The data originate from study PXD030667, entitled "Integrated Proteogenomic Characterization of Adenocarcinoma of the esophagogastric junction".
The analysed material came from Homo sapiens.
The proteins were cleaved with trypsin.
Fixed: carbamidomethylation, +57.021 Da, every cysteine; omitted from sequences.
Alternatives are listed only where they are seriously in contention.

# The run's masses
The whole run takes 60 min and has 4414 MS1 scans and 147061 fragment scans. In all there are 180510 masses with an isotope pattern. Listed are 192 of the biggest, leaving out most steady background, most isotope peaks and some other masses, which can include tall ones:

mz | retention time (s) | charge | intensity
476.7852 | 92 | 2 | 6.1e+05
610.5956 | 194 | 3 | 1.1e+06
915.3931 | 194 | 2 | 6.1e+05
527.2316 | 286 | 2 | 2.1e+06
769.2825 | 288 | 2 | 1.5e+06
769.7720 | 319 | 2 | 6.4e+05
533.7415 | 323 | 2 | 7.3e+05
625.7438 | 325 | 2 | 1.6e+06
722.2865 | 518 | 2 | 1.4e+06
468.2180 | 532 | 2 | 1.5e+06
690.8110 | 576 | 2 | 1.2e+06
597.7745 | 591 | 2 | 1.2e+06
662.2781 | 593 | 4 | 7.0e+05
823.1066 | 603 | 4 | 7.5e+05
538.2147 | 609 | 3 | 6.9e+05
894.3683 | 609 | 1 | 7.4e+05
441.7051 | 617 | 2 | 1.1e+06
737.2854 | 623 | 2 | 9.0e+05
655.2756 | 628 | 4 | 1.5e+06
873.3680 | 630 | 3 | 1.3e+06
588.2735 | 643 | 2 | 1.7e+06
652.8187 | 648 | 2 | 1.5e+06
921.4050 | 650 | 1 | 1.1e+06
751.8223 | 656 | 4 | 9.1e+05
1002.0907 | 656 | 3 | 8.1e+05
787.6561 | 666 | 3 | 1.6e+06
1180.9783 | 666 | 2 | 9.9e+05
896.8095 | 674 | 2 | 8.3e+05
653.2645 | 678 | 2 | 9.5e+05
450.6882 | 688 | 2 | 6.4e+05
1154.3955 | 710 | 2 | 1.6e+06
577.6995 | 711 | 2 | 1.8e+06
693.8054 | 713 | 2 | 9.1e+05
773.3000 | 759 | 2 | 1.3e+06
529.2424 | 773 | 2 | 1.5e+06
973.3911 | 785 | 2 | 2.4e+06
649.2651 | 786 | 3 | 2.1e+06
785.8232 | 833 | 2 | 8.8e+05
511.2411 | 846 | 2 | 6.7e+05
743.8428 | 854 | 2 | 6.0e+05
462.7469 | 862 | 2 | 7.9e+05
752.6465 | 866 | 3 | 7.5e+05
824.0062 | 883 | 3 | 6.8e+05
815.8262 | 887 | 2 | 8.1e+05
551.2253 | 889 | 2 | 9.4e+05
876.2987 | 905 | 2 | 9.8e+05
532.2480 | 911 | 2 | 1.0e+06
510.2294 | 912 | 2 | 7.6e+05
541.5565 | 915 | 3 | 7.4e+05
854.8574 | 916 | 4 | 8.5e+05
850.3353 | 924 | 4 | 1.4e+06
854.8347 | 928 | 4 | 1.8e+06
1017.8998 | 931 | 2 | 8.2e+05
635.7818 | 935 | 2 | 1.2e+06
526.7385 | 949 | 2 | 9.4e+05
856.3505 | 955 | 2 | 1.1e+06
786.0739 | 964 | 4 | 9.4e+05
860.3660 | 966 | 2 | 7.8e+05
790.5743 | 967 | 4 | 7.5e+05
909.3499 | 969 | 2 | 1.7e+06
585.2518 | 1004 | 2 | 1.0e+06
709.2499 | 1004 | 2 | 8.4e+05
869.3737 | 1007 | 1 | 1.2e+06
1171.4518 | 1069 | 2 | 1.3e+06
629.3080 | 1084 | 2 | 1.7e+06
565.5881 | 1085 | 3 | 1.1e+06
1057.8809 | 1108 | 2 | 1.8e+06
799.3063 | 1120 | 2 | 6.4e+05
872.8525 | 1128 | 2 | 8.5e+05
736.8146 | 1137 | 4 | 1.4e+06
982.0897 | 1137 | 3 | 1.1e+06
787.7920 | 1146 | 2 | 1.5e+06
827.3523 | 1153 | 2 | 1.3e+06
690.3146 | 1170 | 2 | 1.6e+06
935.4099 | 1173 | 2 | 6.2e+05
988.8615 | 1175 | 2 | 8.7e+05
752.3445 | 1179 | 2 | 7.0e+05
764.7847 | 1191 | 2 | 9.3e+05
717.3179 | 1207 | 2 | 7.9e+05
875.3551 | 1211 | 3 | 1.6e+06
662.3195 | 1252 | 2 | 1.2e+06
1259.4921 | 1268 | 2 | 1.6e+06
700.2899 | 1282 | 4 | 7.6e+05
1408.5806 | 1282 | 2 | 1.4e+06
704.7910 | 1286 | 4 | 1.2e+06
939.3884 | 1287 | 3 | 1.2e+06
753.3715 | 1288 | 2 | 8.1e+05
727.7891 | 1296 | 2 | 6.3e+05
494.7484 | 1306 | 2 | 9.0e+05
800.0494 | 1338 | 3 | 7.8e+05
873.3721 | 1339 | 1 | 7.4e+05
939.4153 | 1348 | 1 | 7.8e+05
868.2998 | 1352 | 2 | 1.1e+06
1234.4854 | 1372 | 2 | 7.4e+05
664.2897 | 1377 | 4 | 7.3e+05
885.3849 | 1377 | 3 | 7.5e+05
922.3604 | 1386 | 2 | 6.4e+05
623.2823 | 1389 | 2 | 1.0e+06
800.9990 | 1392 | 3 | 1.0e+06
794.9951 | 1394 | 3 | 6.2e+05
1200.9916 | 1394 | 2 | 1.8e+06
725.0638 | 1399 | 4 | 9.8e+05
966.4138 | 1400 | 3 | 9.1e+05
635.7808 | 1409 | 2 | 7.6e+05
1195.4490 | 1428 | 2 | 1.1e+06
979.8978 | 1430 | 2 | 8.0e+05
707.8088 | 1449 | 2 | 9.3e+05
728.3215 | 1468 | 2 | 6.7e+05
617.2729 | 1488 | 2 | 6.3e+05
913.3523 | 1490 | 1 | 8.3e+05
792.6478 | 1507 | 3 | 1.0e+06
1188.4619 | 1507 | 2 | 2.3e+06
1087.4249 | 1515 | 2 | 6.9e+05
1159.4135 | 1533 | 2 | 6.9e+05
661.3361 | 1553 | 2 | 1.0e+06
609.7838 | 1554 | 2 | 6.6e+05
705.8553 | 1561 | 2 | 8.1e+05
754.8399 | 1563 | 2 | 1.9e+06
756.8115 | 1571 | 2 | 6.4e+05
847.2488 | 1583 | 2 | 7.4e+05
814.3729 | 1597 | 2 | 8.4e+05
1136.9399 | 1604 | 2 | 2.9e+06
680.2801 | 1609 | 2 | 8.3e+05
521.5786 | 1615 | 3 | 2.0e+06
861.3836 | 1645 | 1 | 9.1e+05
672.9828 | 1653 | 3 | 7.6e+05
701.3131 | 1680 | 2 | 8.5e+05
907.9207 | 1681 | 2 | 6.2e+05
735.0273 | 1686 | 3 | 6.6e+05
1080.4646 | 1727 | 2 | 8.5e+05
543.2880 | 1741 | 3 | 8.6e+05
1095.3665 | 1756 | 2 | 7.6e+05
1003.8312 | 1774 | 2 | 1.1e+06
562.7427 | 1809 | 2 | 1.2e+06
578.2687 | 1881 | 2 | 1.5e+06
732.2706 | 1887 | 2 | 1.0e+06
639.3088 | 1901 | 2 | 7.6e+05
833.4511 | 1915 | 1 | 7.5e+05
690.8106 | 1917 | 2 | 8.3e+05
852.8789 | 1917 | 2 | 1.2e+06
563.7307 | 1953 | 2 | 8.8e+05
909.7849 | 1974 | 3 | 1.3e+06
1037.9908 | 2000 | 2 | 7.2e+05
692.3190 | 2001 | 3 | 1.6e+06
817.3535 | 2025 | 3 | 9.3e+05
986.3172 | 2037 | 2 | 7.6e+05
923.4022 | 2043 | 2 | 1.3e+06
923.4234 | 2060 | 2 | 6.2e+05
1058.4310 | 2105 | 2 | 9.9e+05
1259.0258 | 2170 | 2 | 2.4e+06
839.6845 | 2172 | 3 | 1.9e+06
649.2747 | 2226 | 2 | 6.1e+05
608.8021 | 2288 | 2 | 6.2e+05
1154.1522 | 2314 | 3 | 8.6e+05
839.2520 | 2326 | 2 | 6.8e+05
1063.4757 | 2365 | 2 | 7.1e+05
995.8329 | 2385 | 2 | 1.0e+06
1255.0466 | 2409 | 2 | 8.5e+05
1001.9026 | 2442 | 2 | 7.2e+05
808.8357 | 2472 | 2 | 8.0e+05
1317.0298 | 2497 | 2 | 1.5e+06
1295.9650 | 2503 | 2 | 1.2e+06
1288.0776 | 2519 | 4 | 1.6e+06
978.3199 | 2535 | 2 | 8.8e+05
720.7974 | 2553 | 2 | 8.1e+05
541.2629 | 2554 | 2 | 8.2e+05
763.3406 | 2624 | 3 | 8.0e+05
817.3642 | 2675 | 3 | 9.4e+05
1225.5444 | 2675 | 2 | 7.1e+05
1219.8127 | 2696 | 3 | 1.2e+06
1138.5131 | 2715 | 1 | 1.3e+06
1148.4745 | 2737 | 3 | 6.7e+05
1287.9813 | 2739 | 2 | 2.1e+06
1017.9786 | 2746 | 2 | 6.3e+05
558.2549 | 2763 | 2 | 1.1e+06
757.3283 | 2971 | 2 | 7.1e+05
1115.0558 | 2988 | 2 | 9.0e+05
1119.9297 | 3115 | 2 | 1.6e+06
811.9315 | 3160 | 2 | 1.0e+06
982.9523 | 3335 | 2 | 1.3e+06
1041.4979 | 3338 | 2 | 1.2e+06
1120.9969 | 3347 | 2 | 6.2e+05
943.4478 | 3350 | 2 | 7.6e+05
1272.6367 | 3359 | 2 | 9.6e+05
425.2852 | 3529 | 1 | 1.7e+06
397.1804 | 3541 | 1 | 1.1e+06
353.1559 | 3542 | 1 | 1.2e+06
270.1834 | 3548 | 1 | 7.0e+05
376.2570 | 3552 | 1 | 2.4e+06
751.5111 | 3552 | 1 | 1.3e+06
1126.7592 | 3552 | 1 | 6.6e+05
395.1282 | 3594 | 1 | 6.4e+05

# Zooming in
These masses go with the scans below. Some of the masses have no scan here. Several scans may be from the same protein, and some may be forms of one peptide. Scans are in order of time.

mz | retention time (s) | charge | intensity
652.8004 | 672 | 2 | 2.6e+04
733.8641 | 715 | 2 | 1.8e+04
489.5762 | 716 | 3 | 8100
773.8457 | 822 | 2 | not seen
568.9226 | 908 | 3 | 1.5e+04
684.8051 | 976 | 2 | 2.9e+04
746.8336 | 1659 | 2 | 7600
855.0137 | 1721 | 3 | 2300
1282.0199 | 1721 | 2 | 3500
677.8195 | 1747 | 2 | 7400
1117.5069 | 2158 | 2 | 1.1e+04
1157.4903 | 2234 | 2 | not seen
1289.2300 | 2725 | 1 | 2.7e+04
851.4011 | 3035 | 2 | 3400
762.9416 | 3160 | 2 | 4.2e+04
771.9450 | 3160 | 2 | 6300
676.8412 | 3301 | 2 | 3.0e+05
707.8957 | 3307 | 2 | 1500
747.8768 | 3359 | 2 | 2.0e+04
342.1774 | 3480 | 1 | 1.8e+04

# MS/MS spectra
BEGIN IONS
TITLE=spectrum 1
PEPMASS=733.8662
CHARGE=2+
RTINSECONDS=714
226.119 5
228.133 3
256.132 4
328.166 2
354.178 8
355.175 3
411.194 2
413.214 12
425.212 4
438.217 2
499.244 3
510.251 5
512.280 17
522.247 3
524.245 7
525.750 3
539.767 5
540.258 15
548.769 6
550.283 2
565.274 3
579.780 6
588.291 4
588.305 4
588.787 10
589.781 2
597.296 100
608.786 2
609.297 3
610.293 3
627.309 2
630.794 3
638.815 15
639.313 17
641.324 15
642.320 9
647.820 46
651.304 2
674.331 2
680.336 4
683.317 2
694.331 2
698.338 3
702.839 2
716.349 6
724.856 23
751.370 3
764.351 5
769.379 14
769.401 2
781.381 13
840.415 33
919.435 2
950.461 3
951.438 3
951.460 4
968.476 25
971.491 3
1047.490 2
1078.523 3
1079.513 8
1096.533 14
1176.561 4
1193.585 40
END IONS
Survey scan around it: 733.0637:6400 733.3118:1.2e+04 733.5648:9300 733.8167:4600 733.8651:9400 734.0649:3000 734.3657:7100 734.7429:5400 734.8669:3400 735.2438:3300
Candidates, best first:
- TATPQQAQEVHEK, probability 99%
Matched peaks: 226.12 is PQ internal; 256.13 is b3-H2O+; 354.18 is PQQ internal; 413.21 is y3+; 425.21 is PQQA internal; 499.24 is b5+; 512.28 is y4+; 539.77 is y9-H2O++; 540.26 is y9-NH3++; 548.77 is y9++; 588.29 is y10-H2O++; 588.79 is y10-NH3++; 597.30 is y10++; 609.30 is b6-H2O+; 627.31 is b6+; 638.82 is y11-H2O++; 639.31 is y11-NH3++; 641.32 is y5+; 647.82 is y11++; 674.33 is y12-H2O++; 680.34 is b7-H2O+; 698.34 is b7+; 724.86 is parent-H2O++; 751.37 is y6-H2O+; 769.38 is y6+; 840.42 is y7+; 950.46 is y8-H2O+; 968.48 is y8+; 1078.52 is y9-H2O+; 1079.51 is y9-NH3+; 1096.53 is y9+; 1176.56 is y10-NH3+; 1193.59 is y10+

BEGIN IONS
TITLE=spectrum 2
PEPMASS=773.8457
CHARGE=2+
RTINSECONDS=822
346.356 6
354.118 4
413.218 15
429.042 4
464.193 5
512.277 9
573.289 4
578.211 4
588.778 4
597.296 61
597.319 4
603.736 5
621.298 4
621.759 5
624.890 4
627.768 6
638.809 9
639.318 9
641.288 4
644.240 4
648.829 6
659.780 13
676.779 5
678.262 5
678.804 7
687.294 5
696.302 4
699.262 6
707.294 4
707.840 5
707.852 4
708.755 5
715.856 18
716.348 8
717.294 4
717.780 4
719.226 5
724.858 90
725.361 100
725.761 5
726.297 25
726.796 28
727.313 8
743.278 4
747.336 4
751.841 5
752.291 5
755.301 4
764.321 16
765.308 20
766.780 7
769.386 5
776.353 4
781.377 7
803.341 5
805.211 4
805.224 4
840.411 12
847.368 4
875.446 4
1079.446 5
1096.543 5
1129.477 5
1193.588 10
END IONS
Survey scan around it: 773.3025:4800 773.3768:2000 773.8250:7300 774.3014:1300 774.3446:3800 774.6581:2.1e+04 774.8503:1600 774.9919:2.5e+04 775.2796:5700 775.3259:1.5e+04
Against scan 1, the neutral mass is about 79.96 Da heavier. Recurring here: scan 1's y3+, y4+, y6+, y7+, y9+, y10+ and y10++.
Candidates, best first:
- TAT(ph)PQQAQEVHEK, probability 70%
- T(ph)ATPQQAQEVHEK, probability 25%
Matched peaks for the leading candidate: 413.22 is y3+; 512.28 is y4+; 588.78 is y10-NH3++; 597.30 is y10++; 627.77 is b11-NH3++; 638.81 is y11-H3PO4++; 678.80 is y11-H2O++; 724.86 is parent-H3PO4++; 725.36 is parent-H3PO4++ 13C; 769.39 is y6+; 840.41 is y7+; 1096.54 is y9+; 1193.59 is y10+

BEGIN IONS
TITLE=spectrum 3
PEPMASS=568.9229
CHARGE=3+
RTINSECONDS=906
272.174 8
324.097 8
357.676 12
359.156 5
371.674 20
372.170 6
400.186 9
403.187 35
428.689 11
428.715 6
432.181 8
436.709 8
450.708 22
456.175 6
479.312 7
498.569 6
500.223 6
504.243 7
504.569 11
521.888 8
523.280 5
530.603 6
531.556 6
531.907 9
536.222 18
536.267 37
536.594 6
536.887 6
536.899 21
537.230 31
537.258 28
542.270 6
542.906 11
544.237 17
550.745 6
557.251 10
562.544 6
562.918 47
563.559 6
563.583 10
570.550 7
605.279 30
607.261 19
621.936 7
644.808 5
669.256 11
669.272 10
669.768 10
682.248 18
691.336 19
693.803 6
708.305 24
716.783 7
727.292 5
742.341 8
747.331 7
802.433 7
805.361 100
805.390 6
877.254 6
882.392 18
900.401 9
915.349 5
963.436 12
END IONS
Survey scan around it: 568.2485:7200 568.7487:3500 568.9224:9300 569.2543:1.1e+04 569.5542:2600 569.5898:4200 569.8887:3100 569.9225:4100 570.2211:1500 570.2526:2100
Candidates, best first:
- RS(ph)PALHGTPTAGCGSR, probability 99%
Matched peaks: 371.67 is b6++; 400.19 is b7++; 403.19 is y8++; 450.71 is b8++; 536.22 is y5+; 536.27 is parent-H3PO4+++; 550.75 is y11++; 562.92 is parent-H2O+++; 605.28 is b5+; 607.26 is y6+; 644.81 is b13-H3PO4++; 691.34 is y14++; 693.80 is b13++; 708.31 is y7+; 742.34 is b6+; 802.43 is b8-H3PO4+; 805.36 is y8+; 882.39 is b8-H2O+; 900.40 is b8+; 963.44 is y10+

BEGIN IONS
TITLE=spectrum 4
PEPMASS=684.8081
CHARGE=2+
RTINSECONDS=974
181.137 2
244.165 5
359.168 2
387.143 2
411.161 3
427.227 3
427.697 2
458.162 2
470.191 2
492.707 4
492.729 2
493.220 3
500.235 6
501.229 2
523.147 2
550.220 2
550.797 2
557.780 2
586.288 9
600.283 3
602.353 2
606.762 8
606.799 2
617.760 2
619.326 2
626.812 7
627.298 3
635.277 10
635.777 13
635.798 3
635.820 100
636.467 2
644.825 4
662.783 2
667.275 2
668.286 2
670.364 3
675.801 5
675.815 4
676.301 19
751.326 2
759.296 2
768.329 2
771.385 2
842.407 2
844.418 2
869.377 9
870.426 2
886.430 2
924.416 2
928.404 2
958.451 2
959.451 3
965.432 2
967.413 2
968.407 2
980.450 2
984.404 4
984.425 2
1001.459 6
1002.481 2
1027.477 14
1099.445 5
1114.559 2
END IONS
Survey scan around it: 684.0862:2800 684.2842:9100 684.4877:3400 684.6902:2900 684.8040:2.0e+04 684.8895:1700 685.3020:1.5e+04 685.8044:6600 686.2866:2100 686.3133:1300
Candidates, best first:
- VGIDDTSRNS(ph)PK, probability 99%
Matched peaks: 244.17 is y2+; 411.16 is y3+; 427.23 is y4-H3PO4+; 492.71 is y8++; 500.24 is b5+; 501.23 is y9-H3PO4++; 550.22 is y9++; 557.78 is y10-H3PO4++; 586.29 is y11-H3PO4++; 606.76 is y10++; 635.28 is y11++; 635.78 is y11++ 13C; 635.82 is parent-H3PO4++; 670.36 is y6-H3PO4+; 675.80 is parent-H2O++; 676.30 is parent-NH3++; 751.33 is y6-NH3+; 768.33 is y6+; 844.42 is b8+; 869.38 is y7+; 886.43 is y8-H3PO4+; 958.45 is b9+; 959.45 is b9+ 13C; 984.40 is y8+; 1001.46 is y9-H3PO4+; 1027.48 is b10-H3PO4+; 1099.45 is y9+; 1114.56 is y10-H3PO4+

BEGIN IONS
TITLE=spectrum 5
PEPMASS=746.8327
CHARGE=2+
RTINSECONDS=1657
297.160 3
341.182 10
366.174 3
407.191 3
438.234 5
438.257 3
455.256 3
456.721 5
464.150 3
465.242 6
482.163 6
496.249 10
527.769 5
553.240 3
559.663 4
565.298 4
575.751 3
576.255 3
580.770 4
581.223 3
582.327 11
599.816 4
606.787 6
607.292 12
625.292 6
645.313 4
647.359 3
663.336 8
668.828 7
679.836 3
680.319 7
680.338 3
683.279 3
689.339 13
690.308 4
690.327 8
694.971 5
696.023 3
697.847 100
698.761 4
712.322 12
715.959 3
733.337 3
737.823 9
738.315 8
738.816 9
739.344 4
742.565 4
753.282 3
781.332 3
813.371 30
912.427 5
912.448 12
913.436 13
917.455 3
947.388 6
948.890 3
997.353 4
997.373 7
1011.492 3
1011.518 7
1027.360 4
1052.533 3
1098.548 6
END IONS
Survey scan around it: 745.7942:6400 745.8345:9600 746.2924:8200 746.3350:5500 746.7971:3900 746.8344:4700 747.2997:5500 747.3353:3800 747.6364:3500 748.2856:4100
Candidates, best first:
- S(ph)LNSVVTSEPDKH, probability 99%
Matched peaks: 297.16 is b3-H3PO4+; 341.18 is PDK internal; 407.19 is y7++; 456.72 is y8++; 464.15 is b4-H2O+; 482.16 is b4+; 496.25 is y4+; 553.24 is a5+; 581.22 is b5+; 582.33 is b6-H3PO4+; 606.79 is y11++; 607.29 is y5-H2O+; 625.29 is y5+; 663.34 is y12++; 697.85 is parent-H3PO4++; 712.32 is y6+; 737.82 is parent-H2O++; 738.32 is parent-NH3++; 738.82 is parent-NH3++ 13C; 813.37 is y7+; 912.45 is y8+; 1011.52 is y9+; 1098.55 is y10+

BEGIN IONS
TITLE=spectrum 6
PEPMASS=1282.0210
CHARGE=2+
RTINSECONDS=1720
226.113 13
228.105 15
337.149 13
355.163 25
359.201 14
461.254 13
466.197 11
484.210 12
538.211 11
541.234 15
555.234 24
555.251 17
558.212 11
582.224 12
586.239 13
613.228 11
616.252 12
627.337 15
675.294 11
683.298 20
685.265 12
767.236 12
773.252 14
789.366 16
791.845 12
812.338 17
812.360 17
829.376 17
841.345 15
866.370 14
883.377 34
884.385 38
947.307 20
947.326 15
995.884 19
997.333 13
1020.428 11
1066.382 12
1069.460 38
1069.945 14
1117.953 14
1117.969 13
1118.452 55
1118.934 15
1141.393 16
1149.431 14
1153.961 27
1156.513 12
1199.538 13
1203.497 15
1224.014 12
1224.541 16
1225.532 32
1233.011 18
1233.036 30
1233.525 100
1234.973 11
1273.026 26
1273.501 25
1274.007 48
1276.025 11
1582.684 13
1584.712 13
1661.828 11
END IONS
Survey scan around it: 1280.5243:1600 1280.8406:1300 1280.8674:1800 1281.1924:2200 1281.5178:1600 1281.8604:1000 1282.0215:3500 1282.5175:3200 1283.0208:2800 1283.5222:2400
Candidates, best first:
- GAEAPEQEAPEEALGHSSCSS(ph)PSR, probability 85%
- GAEAPEQEAPEEALGHSSCS(ph)SPSR, probability 10%
Matched peaks for the leading candidate: 359.20 is y3+; 555.23 is b6+; 613.23 is y5+; 675.29 is y6-H3PO4+; 683.30 is b7+; 773.25 is y6+; 791.85 is y15-H3PO4++; 812.34 is b8+; 883.38 is b9+; 884.39 is b9+ 13C; 947.33 is y8+; 995.88 is y18-H2O++; 1020.43 is y19-H3PO4++; 1066.38 is y9-H2O+; 1117.95 is y20++; 1141.39 is y10+; 1156.51 is y11-H3PO4+; 1233.04 is parent-H3PO4++; 1273.03 is parent-H2O++; 1273.50 is parent-NH3++; 1274.01 is parent-NH3++ 13C; 1582.68 is y15-H3PO4+

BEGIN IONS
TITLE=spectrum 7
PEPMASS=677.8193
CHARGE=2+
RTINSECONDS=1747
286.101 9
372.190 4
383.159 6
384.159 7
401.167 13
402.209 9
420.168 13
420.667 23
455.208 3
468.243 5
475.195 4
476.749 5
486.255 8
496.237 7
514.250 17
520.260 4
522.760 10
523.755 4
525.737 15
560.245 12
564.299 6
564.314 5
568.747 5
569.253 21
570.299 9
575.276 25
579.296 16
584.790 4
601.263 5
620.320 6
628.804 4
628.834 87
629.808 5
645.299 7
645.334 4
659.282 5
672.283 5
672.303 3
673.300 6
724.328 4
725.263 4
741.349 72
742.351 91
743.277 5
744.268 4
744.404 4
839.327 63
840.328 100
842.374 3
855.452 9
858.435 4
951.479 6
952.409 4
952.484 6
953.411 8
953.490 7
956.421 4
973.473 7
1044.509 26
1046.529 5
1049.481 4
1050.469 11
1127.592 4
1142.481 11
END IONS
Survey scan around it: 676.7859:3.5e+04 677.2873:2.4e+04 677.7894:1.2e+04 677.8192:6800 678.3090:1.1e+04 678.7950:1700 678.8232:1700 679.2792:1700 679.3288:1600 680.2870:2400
Candidates, best first:
- VIADNVKDWS(ph)K, probability 99%
Matched peaks: 402.21 is y3-H3PO4+; 496.24 is b5-NH3+; 522.76 is y9-H3PO4++; 579.30 is y10-H3PO4++; 628.83 is parent-H3PO4++; 645.33 is y5-H3PO4+; 744.40 is y6-H3PO4+; 842.37 is y6+; 855.45 is b8+; 858.44 is y7-H3PO4+; 956.42 is y7+; 973.47 is y8-H3PO4+; 1044.51 is y9-H3PO4+; 1142.48 is y9+

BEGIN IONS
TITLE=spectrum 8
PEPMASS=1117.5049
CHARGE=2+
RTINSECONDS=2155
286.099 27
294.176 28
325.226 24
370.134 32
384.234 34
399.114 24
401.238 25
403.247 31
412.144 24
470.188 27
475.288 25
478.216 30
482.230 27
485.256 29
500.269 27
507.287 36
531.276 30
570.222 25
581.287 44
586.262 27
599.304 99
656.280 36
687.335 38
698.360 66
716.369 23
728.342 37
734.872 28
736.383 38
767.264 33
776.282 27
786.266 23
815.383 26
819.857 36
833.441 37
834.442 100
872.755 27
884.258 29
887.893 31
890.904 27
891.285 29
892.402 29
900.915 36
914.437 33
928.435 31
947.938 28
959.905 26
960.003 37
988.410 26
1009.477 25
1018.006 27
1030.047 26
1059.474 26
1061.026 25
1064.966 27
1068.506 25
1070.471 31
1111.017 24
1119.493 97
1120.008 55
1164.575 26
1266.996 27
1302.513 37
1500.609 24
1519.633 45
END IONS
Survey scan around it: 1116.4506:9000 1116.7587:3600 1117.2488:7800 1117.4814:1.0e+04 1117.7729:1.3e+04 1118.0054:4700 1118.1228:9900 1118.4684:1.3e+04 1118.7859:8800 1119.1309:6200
Candidates, best first:
- VSITSEVESTSNS(ph)PSSSSLQK, probability 40%
- VSITSEVES(ph)TSNSPSSSSLQK, probability 20%
- VSITSEVESTS(ph)NSPSSSSLQK, probability 20%
- VSITSEVEST(ph)SNSPSSSSLQK, probability 5%
- something else, probability 15%
Matched peaks for the leading candidate: 401.24 is b4+; 475.29 is y4+; 599.30 is b6-H2O+; 698.36 is b7-H2O+; 716.37 is b7+; 736.38 is y7+; 833.44 is y8+; 914.44 is b9-H2O+; 1059.47 is y20-NH3++; 1068.51 is parent-H3PO4++; 1500.61 is y14-H2O+

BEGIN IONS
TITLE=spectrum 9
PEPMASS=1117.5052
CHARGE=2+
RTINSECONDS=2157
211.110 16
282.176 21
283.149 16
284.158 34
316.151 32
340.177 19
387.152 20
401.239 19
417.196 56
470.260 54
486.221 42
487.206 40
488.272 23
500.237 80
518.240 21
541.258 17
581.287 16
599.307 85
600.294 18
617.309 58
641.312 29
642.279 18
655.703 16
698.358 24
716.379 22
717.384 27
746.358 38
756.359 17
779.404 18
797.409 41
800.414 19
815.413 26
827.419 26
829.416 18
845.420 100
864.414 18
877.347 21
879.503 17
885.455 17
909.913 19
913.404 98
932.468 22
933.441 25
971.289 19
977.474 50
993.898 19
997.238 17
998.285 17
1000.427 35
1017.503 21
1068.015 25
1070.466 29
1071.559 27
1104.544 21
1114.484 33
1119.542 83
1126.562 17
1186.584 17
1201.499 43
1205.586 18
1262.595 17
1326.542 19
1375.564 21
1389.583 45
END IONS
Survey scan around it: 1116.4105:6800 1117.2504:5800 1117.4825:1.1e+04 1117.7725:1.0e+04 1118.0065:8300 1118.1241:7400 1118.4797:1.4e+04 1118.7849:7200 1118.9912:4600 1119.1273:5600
Candidates, best first:
- VSITSEVESTSNSPSSSS(ph)LQK, probability 55%
- VSITSEVESTSNSPSSS(ph)SLQK, probability 30%
- VSITSEVESTSNSPSS(ph)SSLQK, probability 5%
Matched peaks for the leading candidate: 282.18 is b3-H2O+; 316.15 is SEV internal; 401.24 is b4+; 417.20 is TSEV internal; 470.26 is b5-H2O+; 488.27 is b5+; 599.31 is b6-H2O+; 617.31 is b6+; 642.28 is y5+; 698.36 is b7-H2O+; 716.38 is b7+; 815.41 is y8-H3PO4+; 827.42 is b8-H2O+; 845.42 is b8+; 913.40 is y8+; 932.47 is b9+; 1000.43 is y9+; 1114.48 is y10+; 1201.50 is y11+; 1389.58 is y13+

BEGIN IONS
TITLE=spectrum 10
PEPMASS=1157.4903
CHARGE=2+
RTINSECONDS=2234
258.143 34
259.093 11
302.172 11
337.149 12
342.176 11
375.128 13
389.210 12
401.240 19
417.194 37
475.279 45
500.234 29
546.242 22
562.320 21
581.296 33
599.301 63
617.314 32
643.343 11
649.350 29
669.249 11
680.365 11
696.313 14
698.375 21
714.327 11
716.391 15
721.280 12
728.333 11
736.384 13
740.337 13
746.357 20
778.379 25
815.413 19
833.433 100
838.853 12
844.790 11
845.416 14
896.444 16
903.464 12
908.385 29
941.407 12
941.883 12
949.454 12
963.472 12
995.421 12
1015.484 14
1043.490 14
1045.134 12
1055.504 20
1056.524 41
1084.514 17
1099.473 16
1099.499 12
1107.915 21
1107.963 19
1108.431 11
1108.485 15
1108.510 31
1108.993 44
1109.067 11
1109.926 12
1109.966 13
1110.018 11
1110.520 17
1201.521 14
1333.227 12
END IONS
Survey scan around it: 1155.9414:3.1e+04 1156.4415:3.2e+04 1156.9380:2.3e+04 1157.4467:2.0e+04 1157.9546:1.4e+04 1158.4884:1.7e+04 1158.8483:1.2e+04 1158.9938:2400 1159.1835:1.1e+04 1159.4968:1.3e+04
Candidates, best first:
- VSITSEVES(ph)TSNS(ph)PSSSSLQK, probability 55%
- VSITSEVESTS(ph)NS(ph)PSSSSLQK, probability 15%
- VSITSEVEST(ph)SNS(ph)PSSSSLQK, probability 15%
- VSITSEVES(ph)TS(ph)NSPSSSSLQK, probability 10%
Matched peaks for the leading candidate: 258.14 is y2-NH3+; 302.17 is SIT internal; 401.24 is b4+; 475.28 is y4+; 562.32 is y5+; 599.30 is b6-H2O+; 617.31 is b6+; 649.35 is y6+; 698.38 is b7-H2O+; 716.39 is b7+; 736.38 is y7+; 815.41 is y8-H2O+; 833.43 is y8+; 845.42 is b8+; 908.39 is y17-H3PO4++; 1015.48 is b10-H3PO4+; 1107.96 is y20++; 1108.51 is parent-H3PO4++; 1201.52 is y11+

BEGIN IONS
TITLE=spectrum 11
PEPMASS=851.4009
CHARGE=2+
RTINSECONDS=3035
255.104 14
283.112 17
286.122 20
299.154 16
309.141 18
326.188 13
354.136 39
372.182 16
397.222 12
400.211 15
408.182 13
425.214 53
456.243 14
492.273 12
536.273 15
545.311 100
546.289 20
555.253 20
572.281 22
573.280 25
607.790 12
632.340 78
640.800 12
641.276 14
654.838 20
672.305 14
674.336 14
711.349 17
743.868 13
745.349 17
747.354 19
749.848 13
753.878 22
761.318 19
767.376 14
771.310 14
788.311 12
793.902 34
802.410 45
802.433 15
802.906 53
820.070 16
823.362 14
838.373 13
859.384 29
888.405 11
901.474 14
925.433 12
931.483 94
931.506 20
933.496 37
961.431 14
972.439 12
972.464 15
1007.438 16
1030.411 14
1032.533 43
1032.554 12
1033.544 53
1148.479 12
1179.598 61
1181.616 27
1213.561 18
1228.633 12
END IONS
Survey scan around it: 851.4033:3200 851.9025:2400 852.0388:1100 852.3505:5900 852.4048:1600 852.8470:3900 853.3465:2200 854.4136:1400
Candidates, best first:
- VT(ph)NGAFTGEISPGMIK, probability 99%
Matched peaks: 286.12 is PGM internal; 425.21 is b5-H3PO4+; 545.31 is y5+; 572.28 is b6-H3PO4+; 632.34 is y6+; 711.35 is y14++; 771.31 is b7+; 802.41 is parent-H3PO4++; 802.91 is parent-H3PO4++ 13C; 859.38 is b9-H3PO4+; 931.48 is y9+; 972.46 is b10-H3PO4+; 1032.53 is y10+; 1033.54 is y10+ 13C; 1179.60 is y11+; 1213.56 is b13-H3PO4+

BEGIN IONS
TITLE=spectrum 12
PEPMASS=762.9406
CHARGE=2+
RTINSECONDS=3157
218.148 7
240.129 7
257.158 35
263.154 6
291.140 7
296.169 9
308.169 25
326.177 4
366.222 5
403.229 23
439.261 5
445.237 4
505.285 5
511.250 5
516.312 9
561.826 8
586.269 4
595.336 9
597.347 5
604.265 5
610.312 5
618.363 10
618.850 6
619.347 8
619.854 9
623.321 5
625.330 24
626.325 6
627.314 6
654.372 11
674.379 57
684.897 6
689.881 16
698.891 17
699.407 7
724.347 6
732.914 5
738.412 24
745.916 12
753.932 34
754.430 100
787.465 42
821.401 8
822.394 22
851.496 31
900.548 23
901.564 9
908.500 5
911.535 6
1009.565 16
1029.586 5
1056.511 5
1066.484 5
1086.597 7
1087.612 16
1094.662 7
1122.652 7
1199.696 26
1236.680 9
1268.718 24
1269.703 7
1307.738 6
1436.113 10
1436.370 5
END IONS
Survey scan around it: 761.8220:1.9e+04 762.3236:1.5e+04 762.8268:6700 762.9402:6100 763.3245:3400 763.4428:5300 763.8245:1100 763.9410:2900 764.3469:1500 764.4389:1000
Candidates, best first:
- KQS(-h2o)LGELIGTLNAAK, probability 90%
Matched peaks: 218.15 is y2+; 257.16 is b2+; 308.17 is b3-H2O+; 326.18 is b3+; 403.23 is y4+; 439.26 is b4+; 505.29 is b10++; 516.31 is y5+; 561.83 is b11++; 618.85 is b12++; 619.35 is b12++ 13C; 619.85 is b12++ 13C2; 625.33 is b6+; 654.37 is b13++; 674.38 is y7+; 689.88 is b14++; 698.89 is y14++; 738.41 is b7+; 753.93 is parent-H2O++; 754.43 is parent-NH3++; 787.47 is y8+; 851.50 is b8+; 900.55 is y9+; 1009.57 is b10+; 1029.59 is y10+; 1086.60 is y11+; 1122.65 is b11+; 1199.70 is y12+; 1236.68 is b12+; 1268.72 is y13+; 1307.74 is b13+

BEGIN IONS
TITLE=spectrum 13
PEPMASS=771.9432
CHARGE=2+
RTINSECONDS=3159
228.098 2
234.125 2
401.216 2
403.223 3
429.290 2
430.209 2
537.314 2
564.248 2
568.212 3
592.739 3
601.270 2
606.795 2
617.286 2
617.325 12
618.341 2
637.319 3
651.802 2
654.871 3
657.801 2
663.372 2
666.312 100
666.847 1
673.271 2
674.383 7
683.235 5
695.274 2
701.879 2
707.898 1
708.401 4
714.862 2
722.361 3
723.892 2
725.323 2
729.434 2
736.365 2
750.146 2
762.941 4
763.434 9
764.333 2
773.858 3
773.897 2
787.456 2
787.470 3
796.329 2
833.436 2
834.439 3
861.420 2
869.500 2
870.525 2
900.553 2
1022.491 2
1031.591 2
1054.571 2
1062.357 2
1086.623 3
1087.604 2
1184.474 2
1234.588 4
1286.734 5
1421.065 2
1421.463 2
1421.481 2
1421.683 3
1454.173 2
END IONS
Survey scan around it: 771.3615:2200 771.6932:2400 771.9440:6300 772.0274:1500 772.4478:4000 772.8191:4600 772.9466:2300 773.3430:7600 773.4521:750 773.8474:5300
Relative to scan 12, this peptide measures about 18.01 Da heavier. Shared peaks include scan 12's y4+, y7+, y8+ and y9+. Moved by the same mass, divided by the ion's charge: scan 12's b8+ to 869.50, b13++ to 663.37, y13+ to 1286.73, y14++ to 707.90.
Candidates, best first:
- KQSLGELIGTLNAAK, probability 99%
Matched peaks: 403.22 is y4+; 654.87 is b13-NH3++; 663.37 is b13++; 674.38 is y7+; 707.90 is y14++; 762.94 is parent-H2O++; 763.43 is parent-NH3++; 787.47 is y8+; 869.50 is b8+; 900.55 is y9+; 1086.62 is y11+; 1286.73 is y13+

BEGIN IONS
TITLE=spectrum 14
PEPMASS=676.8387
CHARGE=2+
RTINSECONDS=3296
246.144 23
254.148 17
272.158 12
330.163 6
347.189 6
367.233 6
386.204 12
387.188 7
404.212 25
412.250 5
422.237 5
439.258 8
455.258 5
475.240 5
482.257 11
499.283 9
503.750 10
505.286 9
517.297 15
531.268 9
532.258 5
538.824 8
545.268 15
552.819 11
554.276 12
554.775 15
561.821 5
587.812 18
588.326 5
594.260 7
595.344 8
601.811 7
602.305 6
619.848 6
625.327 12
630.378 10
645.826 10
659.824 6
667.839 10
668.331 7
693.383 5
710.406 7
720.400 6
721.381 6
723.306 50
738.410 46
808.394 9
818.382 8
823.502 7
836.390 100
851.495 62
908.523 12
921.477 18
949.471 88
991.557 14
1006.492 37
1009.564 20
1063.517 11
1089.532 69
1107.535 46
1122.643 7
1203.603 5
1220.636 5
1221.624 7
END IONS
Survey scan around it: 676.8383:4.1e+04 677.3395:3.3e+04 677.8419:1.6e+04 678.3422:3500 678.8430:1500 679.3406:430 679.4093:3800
Candidates, best first:
- KQS(ph)LGELIGTLN, probability 99%
Matched peaks: 246.14 is y2+; 254.15 is IGT-H2O internal; 272.16 is IGT internal; 330.16 is y3-NH3+; 347.19 is y3+; 386.20 is y4-H2O+; 387.19 is y4-NH3+; 404.21 is y4+; 439.26 is b4-H3PO4+; 475.24 is b8++; 499.28 is y5-H2O+; 503.75 is b9++; 505.29 is b10-H3PO4++; 517.30 is y5+; 545.27 is b10-H2O++; 554.28 is b10++; 554.78 is b10++ 13C; 561.82 is b11-H3PO4++; 594.26 is b5+; 601.81 is b11-H2O++; 602.31 is b11-NH3++; 625.33 is b6-H3PO4+; 630.38 is y6+; 667.84 is parent-H2O++; 668.33 is parent-NH3++; 723.31 is b6+; 738.41 is b7-H3PO4+; 808.39 is a7+; 818.38 is b7-H2O+; 836.39 is b7+; 851.50 is b8-H3PO4+; 908.52 is b9-H3PO4+; 921.48 is a8+; 949.47 is b8+; 1006.49 is b9+; 1009.56 is b10-H3PO4+; 1089.53 is b10-H2O+; 1107.54 is b10+; 1122.64 is b11-H3PO4+; 1203.60 is b11-NH3+; 1220.64 is b11+

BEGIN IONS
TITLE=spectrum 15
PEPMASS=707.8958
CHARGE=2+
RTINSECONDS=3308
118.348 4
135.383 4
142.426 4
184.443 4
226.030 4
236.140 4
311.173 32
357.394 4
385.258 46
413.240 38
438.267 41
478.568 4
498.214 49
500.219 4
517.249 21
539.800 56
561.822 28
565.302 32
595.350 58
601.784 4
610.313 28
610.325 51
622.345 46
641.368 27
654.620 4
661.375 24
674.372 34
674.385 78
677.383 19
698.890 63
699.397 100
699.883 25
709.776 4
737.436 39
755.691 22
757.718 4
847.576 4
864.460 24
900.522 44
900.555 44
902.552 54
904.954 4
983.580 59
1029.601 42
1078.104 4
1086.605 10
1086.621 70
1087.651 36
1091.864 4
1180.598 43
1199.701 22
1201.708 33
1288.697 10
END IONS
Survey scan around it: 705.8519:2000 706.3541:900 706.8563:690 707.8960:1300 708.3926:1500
Compared with scan 13, the neutral mass is about 128.09 Da lighter. Shared peaks include scan 13's y7+, y9+ and y11+.
Candidates, best first:
- QSLGELIGTLNAAK, probability 90%
Matched peaks: 311.17 is b3-H2O+; 413.24 is LGEL internal; 498.21 is b5-NH3+; 610.33 is b6-H2O+; 674.39 is y7+; 698.89 is parent-H2O++; 699.40 is parent-NH3++; 900.56 is y9+; 1029.60 is y10+; 1086.62 is y11+; 1199.70 is y12+

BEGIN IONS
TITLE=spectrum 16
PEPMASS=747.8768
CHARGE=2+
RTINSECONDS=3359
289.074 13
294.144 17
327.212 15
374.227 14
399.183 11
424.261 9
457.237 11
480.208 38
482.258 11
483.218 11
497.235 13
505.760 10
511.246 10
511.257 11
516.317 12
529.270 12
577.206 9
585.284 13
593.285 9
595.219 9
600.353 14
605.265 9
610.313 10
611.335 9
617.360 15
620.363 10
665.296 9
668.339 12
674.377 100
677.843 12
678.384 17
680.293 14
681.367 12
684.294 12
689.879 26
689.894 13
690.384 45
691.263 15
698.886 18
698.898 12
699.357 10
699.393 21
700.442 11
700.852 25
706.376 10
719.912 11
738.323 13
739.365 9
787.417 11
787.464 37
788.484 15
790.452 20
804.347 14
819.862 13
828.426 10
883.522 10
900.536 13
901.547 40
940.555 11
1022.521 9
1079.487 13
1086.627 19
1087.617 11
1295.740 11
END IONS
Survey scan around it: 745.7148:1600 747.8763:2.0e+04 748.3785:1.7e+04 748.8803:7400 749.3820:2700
Relative to scan 15, the neutral mass is about 79.96 Da heavier. Recurring here: that scan's y7+, y9+ and y11+.
Candidates, best first:
- QS(ph)LGELIGTLNAAK, probability 99%
Matched peaks: 497.24 is b5-H3PO4+; 516.32 is y5+; 577.21 is b5-H2O+; 595.22 is b5+; 600.35 is y12++; 610.31 is b6-H3PO4+; 617.36 is y6+; 674.38 is y7+; 691.26 is b6-NH3+; 698.90 is parent-H3PO4++; 739.37 is parent-NH3++; 787.46 is y8+; 804.35 is b7-NH3+; 883.52 is y9-NH3+; 900.54 is y9+; 1086.63 is y11+

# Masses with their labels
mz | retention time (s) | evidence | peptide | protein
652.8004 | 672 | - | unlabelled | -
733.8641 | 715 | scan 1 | TATPQQAQEVHEK | TPI1
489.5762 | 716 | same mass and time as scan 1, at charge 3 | TATPQQAQEVHEK | TPI1
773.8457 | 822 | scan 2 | TAT(ph)PQQAQEVHEK (site uncertain) | TPI1
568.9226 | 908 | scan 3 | RS(ph)PALHGTPTAGCGSR | SLX4
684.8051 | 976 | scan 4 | VGIDDTSRNS(ph)PK | ATP7A
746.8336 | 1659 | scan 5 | S(ph)LNSVVTSEPDKH | ATP7A
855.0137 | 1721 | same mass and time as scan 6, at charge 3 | GAEAPEQEAPEEALGHSSCSS(ph)PSR (site uncertain) | SLX4
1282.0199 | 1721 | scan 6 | GAEAPEQEAPEEALGHSSCSS(ph)PSR (site uncertain) | SLX4
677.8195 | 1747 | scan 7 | VIADNVKDWS(ph)K | TPI1
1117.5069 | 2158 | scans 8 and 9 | VSITSEVESTSNSPSSSS(ph)LQK (site uncertain) | ATP7A
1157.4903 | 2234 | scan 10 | VSITSEVES(ph)TSNS(ph)PSSSSLQK (site uncertain) | ATP7A
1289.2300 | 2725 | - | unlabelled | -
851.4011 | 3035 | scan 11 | VT(ph)NGAFTGEISPGMIK | TPI1
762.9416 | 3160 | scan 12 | KQS(-h2o)LGELIGTLNAAK | TPI1
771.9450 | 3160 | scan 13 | KQSLGELIGTLNAAK | TPI1
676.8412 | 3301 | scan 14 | KQS(ph)LGELIGTLN | TPI1
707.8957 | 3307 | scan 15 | QSLGELIGTLNAAK | TPI1
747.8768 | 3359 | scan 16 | QS(ph)LGELIGTLNAAK | TPI1
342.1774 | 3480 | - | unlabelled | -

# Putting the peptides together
- Scans 1, 2, 7, 11, 12, 13, 14, 15 and 16: 6 peptides of Triosephosphate isomerase (TPI1, P60174). These scans cover residues 19-33, 70-85, 150-160 and 176-188 of its 249 residues.
- Scans 3 and 6: 2 peptides of Structure-specific endonuclease subunit SLX4 (SLX4, Q8IY92). These scans cover residues 583-598 and 940-963 of its 1834 residues.
- Scans 4, 5, 8, 9 and 10: 3 peptides of Copper-transporting ATPase 1 (ATP7A, Q04656). These scans cover residues 345-365, 1438-1449 and 1473-1485 of its 1500 residues.